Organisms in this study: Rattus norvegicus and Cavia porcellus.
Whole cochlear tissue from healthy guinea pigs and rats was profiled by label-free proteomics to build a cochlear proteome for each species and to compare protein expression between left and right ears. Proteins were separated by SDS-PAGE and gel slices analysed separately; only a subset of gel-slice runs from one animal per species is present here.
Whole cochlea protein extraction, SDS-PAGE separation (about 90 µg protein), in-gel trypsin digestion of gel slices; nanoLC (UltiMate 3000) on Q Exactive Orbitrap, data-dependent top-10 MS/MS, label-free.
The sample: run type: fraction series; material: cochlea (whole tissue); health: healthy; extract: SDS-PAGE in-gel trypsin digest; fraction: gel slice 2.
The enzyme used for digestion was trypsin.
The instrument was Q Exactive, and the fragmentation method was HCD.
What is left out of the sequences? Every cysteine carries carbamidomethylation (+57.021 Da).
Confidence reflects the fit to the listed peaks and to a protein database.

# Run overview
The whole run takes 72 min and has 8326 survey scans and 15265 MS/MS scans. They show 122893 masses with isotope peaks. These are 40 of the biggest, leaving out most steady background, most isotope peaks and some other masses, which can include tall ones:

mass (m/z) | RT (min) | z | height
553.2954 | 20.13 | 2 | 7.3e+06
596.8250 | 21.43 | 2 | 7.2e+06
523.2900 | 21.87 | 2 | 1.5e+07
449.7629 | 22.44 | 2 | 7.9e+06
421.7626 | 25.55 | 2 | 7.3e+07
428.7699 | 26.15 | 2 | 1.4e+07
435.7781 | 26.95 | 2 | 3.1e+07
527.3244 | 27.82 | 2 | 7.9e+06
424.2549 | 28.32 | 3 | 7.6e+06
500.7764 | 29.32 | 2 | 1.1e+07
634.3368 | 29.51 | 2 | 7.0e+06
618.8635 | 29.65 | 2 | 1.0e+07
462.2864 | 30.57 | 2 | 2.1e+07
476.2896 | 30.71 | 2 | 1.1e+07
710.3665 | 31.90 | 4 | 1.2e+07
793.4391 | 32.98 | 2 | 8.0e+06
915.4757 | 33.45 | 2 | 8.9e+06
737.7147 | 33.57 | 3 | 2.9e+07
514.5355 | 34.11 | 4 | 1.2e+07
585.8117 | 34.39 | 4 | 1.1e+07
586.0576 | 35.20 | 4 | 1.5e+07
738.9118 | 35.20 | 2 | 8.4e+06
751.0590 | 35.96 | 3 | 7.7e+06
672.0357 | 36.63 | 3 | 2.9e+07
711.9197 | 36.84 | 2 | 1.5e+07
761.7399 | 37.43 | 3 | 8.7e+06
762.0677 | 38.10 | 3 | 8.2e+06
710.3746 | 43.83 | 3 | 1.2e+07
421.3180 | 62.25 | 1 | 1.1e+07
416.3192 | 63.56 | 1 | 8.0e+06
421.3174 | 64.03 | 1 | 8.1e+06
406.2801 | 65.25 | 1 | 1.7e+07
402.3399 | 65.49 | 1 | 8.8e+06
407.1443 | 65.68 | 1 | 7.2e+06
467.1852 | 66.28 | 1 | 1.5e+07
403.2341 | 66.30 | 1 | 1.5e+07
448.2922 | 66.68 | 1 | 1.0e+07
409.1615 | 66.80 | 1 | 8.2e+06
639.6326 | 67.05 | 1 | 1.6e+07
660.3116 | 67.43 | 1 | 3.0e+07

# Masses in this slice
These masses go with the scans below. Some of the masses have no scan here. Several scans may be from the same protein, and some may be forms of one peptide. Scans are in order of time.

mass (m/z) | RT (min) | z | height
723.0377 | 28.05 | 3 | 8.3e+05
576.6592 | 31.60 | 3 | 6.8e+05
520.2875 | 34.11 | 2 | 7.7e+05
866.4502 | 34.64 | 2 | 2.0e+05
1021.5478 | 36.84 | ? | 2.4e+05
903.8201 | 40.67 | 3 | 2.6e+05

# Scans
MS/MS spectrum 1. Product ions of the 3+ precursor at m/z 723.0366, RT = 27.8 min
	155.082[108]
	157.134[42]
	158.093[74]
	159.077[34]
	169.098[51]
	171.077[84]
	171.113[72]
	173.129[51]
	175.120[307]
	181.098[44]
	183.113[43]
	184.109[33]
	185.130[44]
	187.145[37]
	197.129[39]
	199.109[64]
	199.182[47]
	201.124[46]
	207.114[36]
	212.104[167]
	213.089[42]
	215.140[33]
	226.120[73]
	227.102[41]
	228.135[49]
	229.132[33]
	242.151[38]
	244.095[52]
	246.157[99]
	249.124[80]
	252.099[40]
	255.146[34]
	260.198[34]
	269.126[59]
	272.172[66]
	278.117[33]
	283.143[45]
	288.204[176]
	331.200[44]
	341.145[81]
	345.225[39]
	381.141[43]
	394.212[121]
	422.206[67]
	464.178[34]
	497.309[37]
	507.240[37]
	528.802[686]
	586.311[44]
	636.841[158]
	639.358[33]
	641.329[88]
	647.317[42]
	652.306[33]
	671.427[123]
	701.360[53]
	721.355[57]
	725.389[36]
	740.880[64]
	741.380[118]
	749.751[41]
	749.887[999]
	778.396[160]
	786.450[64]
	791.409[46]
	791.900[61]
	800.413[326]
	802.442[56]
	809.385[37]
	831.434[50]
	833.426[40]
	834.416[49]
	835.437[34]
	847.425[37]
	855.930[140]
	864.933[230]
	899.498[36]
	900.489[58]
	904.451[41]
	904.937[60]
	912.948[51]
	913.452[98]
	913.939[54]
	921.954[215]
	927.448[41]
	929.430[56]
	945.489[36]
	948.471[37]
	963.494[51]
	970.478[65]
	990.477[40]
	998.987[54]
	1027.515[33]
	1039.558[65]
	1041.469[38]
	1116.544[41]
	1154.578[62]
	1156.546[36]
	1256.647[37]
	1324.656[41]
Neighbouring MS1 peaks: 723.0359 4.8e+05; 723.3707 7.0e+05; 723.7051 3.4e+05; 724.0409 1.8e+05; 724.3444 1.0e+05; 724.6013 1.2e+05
Top candidate: GLGPNETPETDGGRDNVLVAR (99%)
From: Matrix extracellular phosphoglycoprotein (MEPE, D6C6M4, Cavia porcellus)
Assigned peaks: 749.887 = y14²⁺; 528.802 = y10²⁺; 800.413 = y15²⁺; 175.120 = y1; 864.933 = y16²⁺; 921.954 = y17²⁺; 212.104 = int. PN; 636.841 = y12²⁺; 855.930 = y16-H2O²⁺; 671.427 = y6; 741.380 = y14-NH3²⁺; 155.082 = int. GP; 246.157 = y2; 913.452 = y17-H2O²⁺ isotope; 341.145 = int. PNE; 158.093 = y1-NH3; 171.113 = b2; 422.206 = b5-NH3; 970.478 = y18²⁺; 199.109 = int. TP; 786.450 = y7; 740.880 = y14-H2O²⁺; 791.900 = y15-NH3²⁺; 269.126 = int. GPN; 998.987 = y19²⁺; 701.360 = y13²⁺; 244.095 = int. NE; 912.948 = y17-H2O²⁺; 228.135 = b3; 791.409 = y15-H2O²⁺; 181.098 = int. TP-H2O; 586.311 = y11²⁺; 227.102 = int. PE; 990.477 = y19-NH3²⁺; 345.225 = y3; 184.109 = int. PN-CO; 229.132 = y2-NH3

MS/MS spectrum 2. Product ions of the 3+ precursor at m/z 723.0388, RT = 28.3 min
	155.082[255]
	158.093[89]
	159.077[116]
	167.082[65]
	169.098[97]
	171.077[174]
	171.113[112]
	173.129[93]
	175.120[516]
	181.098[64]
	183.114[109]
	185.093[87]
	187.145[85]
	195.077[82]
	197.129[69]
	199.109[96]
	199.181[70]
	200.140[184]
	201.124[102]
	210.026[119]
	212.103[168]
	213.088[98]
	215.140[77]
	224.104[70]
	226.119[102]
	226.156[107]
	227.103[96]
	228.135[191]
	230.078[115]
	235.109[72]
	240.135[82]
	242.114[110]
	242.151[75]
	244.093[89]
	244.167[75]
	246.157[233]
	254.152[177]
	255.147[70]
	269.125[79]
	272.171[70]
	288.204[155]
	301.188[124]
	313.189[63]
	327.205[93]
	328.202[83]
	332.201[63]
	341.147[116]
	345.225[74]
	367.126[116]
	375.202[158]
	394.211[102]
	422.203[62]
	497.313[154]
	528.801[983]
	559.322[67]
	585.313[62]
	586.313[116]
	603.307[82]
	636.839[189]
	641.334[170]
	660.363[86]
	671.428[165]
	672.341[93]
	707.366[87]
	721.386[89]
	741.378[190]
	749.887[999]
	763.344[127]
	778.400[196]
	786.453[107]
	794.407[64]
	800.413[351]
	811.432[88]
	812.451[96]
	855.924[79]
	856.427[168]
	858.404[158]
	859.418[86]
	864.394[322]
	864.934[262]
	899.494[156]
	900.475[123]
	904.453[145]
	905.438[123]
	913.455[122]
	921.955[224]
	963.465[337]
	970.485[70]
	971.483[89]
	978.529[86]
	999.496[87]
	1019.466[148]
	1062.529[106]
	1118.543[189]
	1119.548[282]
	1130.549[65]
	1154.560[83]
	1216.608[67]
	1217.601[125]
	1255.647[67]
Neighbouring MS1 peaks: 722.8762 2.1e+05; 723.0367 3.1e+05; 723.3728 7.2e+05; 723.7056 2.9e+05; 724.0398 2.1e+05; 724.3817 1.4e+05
The same precursor as scan 1. The peaks in common include scan 1's y10²⁺, y11²⁺, y12²⁺, y14²⁺, y15²⁺, y16²⁺, y17²⁺ and y18²⁺.
Top candidate: GLGPNETPETDGGRDNVLVAR (99%)
From: Matrix extracellular phosphoglycoprotein (MEPE, D6C6M4, Cavia porcellus)
Assigned peaks: 749.887 = y14²⁺; 528.801 = y10²⁺; 175.120 = y1; 800.413 = y15²⁺; 864.934 = y16²⁺; 246.157 = y2; 921.955 = y17²⁺; 228.135 = b3; 741.378 = y14-NH3²⁺; 636.839 = y12²⁺; 200.140 = a3; 856.427 = y16-NH3²⁺; 671.428 = y6; 341.147 = int. PNE; 586.313 = y11²⁺; 230.078 = int. DGG; 171.113 = b2; 786.453 = y7; 158.093 = y1-NH3; 328.202 = y3-NH3; 855.924 = y16-H2O²⁺; 269.125 = int. GPN; 345.225 = y3; 970.485 = y18²⁺; 1255.647 = y12-NH3; 422.203 = b5-NH3
Probable second peptide in the scan: NLVVDDETPSSLR/2 at m/z 722.88, with 288.204 = y2; 327.205 = b3; 559.322 = y5; 1019.466 = y9; 1118.543 = y10; 1217.601 = y11

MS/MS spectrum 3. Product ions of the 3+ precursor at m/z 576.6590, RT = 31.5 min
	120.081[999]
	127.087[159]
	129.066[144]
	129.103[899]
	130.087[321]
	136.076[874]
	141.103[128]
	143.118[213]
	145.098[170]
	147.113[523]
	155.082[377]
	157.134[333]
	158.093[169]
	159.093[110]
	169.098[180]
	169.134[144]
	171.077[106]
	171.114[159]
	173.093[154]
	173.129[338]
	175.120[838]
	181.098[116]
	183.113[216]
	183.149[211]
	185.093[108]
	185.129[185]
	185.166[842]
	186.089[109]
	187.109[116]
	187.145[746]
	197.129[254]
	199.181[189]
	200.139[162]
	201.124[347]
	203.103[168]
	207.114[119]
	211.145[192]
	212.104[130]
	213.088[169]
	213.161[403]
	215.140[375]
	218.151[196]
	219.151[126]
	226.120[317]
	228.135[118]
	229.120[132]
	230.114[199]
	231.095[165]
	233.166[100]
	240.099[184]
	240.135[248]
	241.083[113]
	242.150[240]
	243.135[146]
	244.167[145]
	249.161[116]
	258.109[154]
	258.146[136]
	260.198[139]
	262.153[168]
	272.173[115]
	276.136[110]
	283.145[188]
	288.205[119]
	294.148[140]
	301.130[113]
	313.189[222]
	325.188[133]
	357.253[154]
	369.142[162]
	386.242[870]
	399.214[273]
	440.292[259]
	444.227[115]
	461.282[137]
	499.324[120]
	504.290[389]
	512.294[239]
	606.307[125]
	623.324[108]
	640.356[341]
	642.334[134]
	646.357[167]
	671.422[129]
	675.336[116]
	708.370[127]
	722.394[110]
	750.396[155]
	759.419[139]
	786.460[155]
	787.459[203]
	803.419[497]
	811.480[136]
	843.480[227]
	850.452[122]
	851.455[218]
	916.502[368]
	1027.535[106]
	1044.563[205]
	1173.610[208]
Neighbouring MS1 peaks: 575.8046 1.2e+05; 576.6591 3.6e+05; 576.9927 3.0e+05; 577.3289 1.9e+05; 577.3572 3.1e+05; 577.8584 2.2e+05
Top candidate: LVLTQEQLYQLHSR (99%)
From: Dynactin subunit 1 (DCTN1, H0VM20, Cavia porcellus)
Assigned peaks: 136.076 = Imm-Y; 185.166 = a2; 175.120 = y1; 803.419 = y6; 213.161 = b2; 916.502 = y7; 640.356 = y5; 399.214 = y3; 512.294 = y4; 1173.610 = y9; 1044.563 = y8; 158.093 = y1-NH3; 262.153 = y2; 642.334 = y10-H2O²⁺; 623.324 = y5-NH3; 1027.535 = y8-NH3

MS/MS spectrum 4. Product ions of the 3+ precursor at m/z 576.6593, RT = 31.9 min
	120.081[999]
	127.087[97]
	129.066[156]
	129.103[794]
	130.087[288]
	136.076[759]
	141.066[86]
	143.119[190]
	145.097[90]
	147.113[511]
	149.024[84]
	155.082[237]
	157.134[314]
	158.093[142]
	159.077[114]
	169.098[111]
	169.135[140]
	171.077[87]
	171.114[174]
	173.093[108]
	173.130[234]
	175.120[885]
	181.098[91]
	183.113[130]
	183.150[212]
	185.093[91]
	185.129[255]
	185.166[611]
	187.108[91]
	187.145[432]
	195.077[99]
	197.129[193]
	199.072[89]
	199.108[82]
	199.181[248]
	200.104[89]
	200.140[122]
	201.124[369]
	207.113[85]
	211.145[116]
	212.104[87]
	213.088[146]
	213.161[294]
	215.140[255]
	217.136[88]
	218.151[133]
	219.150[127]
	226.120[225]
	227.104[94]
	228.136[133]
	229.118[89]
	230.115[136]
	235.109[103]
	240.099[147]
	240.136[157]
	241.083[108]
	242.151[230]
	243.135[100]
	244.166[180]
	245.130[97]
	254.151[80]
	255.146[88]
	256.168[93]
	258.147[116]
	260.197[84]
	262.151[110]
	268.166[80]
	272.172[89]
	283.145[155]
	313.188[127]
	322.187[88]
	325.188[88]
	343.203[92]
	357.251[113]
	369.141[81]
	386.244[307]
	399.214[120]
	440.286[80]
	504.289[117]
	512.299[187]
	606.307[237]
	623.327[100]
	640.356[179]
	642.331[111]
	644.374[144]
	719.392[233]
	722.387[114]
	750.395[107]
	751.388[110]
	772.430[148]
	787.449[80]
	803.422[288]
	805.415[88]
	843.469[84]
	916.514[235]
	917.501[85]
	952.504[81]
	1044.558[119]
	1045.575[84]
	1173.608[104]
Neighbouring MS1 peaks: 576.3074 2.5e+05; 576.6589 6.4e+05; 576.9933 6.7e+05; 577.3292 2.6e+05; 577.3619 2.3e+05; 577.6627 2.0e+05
Same precursor as scan 3 and at about the same time. Recurring here: that scan's y2, y3, y4, y5, y6, y7, y8 and y9.
Top candidate: LVLTQEQLYQLHSR (99%)
From: Dynactin subunit 1 (DCTN1, H0VM20, Cavia porcellus)
Assigned peaks: 175.120 = y1; 136.076 = Imm-Y; 185.166 = a2; 213.161 = b2; 803.422 = y6; 916.514 = y7; 512.299 = y4; 640.356 = y5; 158.093 = y1-NH3; 399.214 = y3; 1044.558 = y8; 642.331 = y10-H2O²⁺; 262.151 = y2; 1173.608 = y9; 623.327 = y5-NH3; 245.130 = y2-NH3

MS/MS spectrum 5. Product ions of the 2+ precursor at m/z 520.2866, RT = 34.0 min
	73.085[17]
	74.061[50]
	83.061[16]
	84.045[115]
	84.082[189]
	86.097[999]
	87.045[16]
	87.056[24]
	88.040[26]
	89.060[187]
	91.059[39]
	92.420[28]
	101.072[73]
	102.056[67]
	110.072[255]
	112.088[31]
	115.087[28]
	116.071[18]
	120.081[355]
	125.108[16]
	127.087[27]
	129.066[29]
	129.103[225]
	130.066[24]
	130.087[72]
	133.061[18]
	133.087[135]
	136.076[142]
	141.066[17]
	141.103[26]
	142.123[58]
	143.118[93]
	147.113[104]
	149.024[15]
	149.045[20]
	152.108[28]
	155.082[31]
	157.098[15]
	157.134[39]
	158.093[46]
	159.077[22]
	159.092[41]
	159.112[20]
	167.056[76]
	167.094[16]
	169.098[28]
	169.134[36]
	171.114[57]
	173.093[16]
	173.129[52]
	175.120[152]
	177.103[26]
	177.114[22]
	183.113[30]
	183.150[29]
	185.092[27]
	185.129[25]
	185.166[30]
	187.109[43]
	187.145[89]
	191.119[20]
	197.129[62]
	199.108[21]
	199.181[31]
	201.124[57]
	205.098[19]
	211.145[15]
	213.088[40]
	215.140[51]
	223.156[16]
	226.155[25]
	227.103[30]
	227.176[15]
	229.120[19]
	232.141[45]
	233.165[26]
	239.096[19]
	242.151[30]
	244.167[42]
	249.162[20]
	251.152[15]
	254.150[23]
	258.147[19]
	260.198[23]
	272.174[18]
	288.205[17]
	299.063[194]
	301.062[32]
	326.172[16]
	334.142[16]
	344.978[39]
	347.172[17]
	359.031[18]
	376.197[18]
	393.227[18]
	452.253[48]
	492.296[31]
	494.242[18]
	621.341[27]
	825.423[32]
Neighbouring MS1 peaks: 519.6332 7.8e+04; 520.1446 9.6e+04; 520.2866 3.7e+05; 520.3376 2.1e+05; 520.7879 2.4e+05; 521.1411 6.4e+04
Top candidate: LTGFEVFAR (98%)
From: Integrin alpha-V (ITGAV, H0VT70, Cavia porcellus)
Assigned peaks: 86.097 = Imm-L/I; 120.081 = Imm-F; 175.120 = y1; 84.045 = Imm-E-H2O; 187.145 = a2; 102.056 = Imm-E; 197.129 = b2-H2O; 215.140 = b2; 74.061 = Imm-T; 158.093 = y1-NH3; 244.167 = a3; 825.423 = y7; 492.296 = y4; 112.088 = Imm-R-NH3; 621.341 = y5; 254.150 = b3-H2O; 376.197 = y3-NH3; 393.227 = y3; 334.142 = int. GFE

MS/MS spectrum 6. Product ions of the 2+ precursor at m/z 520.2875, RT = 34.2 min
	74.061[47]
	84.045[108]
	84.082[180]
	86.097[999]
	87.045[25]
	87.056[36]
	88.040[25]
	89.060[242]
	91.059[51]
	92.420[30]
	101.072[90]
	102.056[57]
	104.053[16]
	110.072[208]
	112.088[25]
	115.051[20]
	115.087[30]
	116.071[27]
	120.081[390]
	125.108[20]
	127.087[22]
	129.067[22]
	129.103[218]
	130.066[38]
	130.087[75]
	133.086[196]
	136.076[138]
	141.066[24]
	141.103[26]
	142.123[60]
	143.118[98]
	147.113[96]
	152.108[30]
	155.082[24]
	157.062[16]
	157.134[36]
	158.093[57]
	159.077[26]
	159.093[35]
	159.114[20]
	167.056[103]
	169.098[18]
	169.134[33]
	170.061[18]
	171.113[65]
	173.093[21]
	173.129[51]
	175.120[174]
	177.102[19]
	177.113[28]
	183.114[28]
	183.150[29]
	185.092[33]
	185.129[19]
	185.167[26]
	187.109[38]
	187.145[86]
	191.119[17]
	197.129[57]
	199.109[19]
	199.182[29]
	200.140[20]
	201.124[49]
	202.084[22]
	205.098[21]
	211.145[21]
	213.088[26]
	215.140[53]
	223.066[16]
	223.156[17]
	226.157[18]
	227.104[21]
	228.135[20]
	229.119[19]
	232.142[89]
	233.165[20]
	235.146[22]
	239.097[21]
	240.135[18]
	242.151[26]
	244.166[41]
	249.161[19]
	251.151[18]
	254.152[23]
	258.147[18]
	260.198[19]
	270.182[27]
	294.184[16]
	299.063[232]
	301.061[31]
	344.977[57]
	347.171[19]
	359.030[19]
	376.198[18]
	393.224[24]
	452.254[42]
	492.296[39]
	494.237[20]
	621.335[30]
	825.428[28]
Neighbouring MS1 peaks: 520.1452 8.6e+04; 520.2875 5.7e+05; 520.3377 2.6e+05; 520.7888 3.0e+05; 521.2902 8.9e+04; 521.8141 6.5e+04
Same precursor as scan 5 and at about the same time. The peaks in common include scan 5's b2, y1, y3, y4, y5 and y7.
Top candidate: LTGFEVFAR (99%)
From: Integrin alpha-V (ITGAV, H0VT70, Cavia porcellus)
Assigned peaks: 86.097 = Imm-L/I; 120.081 = Imm-F; 175.120 = y1; 84.045 = Imm-E-H2O; 187.145 = a2; 102.056 = Imm-E; 158.093 = y1-NH3; 197.129 = b2-H2O; 215.140 = b2; 74.061 = Imm-T; 244.166 = a3; 492.296 = y4; 621.335 = y5; 825.428 = y7; 112.088 = Imm-R-NH3; 393.224 = y3; 254.152 = b3-H2O; 376.198 = y3-NH3

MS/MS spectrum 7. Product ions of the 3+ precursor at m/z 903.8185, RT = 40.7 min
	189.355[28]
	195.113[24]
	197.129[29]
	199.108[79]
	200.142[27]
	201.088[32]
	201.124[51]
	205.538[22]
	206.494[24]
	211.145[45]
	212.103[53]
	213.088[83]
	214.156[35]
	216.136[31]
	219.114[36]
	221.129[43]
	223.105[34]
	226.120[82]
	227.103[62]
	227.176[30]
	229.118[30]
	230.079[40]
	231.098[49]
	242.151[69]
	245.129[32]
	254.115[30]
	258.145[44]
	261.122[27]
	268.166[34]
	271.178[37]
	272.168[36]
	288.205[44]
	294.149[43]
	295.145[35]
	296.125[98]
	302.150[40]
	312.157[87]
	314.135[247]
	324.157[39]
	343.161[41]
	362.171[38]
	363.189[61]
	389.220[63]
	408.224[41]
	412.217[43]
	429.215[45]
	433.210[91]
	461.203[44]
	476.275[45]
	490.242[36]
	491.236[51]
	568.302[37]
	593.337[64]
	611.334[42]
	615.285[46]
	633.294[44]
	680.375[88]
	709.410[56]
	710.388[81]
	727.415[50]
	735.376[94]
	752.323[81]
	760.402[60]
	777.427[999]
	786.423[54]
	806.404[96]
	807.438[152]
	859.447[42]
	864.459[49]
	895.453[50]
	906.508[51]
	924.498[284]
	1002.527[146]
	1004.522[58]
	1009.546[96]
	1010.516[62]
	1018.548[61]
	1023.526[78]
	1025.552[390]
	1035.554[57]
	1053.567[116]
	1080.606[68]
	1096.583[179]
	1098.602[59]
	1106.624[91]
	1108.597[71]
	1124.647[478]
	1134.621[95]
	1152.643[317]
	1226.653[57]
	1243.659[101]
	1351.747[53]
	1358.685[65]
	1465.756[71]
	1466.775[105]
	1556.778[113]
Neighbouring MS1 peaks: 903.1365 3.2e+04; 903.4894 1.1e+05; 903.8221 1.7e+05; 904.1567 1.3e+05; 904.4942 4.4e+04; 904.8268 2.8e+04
Top candidate: ETVLQRPGATVPTDFATFPSSAFLR selected as M+1 (99%)
From: Dynactin subunit 1 (DCTN1, H0VM20, Cavia porcellus)
Assigned peaks: 777.427 = y7; 1124.647 = a11; 1025.552 = y9; 1152.643 = b11; 924.498 = y8; 314.135 = int. PTD; 1096.583 = y10; 807.438 = b7-NH3; 1053.567 = b10; 1556.778 = y14; 1243.659 = y11; 296.125 = int. PTD-H2O; 1134.621 = b11-H2O; 433.210 = int. TFPS; 680.375 = y6; 312.157 = b3-H2O; 213.088 = b2-H2O; 226.120 = int. PGA; 710.388 = b6-NH3; 199.108 = int. PT; 1465.756 = b14; 242.151 = int. LQ; 1358.685 = y12; 593.337 = y5; 389.220 = y7²⁺; 760.402 = y7-NH3; 1035.554 = b10-H2O; 709.410 = b6-H2O; 201.124 = int. TV; 727.415 = b6; 864.459 = b8-NH3; 231.098 = b2; 288.205 = y2; 633.294 = int. PTDFAT; 461.203 = int. PTDF; 343.161 = int. PSSA; 271.178 = y2-NH3; 568.302 = b11-NH3²⁺; 219.114 = int. FA; 214.156 = int. LQ-CO; 245.129 = int. FP; 197.129 = int. VP

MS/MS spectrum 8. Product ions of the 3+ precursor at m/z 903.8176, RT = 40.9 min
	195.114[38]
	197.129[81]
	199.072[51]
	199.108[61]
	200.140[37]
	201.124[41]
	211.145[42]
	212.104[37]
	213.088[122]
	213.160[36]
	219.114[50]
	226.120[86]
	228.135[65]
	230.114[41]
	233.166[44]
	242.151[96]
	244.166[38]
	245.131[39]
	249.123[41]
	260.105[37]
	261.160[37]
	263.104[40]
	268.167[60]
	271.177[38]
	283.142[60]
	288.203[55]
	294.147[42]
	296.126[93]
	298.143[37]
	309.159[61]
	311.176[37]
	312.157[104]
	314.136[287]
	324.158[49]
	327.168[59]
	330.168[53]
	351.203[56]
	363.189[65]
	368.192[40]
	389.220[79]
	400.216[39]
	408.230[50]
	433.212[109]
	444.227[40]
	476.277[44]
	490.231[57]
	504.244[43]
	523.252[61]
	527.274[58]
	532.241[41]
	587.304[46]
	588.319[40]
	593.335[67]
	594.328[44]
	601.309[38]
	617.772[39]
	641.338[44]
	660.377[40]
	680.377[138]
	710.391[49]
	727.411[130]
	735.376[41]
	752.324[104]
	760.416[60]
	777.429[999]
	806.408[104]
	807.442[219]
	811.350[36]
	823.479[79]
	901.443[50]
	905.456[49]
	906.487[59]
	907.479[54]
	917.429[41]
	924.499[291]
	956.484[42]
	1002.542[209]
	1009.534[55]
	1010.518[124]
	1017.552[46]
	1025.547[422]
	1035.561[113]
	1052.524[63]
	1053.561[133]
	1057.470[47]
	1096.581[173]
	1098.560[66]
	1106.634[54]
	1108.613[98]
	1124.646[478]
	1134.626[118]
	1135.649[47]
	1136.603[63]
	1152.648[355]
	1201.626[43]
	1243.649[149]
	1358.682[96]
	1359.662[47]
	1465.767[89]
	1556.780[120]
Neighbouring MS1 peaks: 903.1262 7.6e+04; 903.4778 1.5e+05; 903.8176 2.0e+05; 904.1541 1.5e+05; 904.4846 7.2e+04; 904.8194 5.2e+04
Top candidate: ETVLQRPGATVPTDFATFPSSAFLR selected as M+1 (99%)
From: Dynactin subunit 1 (DCTN1, H0VM20, Cavia porcellus)
Assigned peaks: 777.429 = y7; 1124.646 = a11; 1025.547 = y9; 1152.648 = b11; 924.499 = y8; 314.136 = int. PTD; 807.442 = b7-NH3; 1096.581 = y10; 1243.649 = y11; 680.377 = y6; 1053.561 = b10; 727.411 = b6; 213.088 = b2-H2O; 1556.780 = y14; 1134.626 = b11-H2O; 1035.561 = b10-H2O; 433.212 = int. TFPS; 312.157 = b3-H2O; 242.151 = int. LQ; 1358.682 = y12; 296.126 = int. PTD-H2O; 1465.767 = b14; 226.120 = int. PGA; 197.129 = int. VP; 389.220 = y7²⁺; 593.335 = y5; 199.108 = int. PT; 327.168 = int. PGAT; 906.487 = y8-H2O; 490.231 = int. PSSAF; 288.203 = y2; 907.479 = y8-NH3; 330.168 = b3; 219.114 = int. FA; 905.456 = y17-H2O²⁺; 710.391 = b6-NH3; 233.166 = int. FL-CO; 201.124 = int. TV; 532.241 = int. PTDFA; 230.114 = int. GAT; 249.123 = int. TF; 263.104 = int. DF; 245.131 = int. FP; 271.177 = y2-NH3; 212.104 = int. GAT-H2O; 261.160 = int. FL; 213.160 = int. VL

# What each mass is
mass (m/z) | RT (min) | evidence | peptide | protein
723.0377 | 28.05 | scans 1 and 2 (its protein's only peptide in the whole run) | GLGPNETPETDGGRDNVLVAR | MEPE (rests on one peptide)
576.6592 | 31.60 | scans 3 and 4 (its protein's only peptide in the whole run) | LVLTQEQLYQLHSR | DCTN1 (rests on one peptide)
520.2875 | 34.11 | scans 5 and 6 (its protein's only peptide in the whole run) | LTGFEVFAR | ITGAV (rests on one peptide)
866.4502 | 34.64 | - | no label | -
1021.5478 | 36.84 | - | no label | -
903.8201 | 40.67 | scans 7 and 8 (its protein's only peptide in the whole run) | ETVLQRPGATVPTDFATFPSSAFLR selected as M+1 | DCTN1 (rests on one peptide)

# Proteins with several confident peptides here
- Scans 3, 4, 7 and 8: 2 peptides of Dynactin subunit 1 (DCTN1, H0VM20, Cavia porcellus). These scans cover residues 1212-1236 and 1265-1278 of its 1281 residues.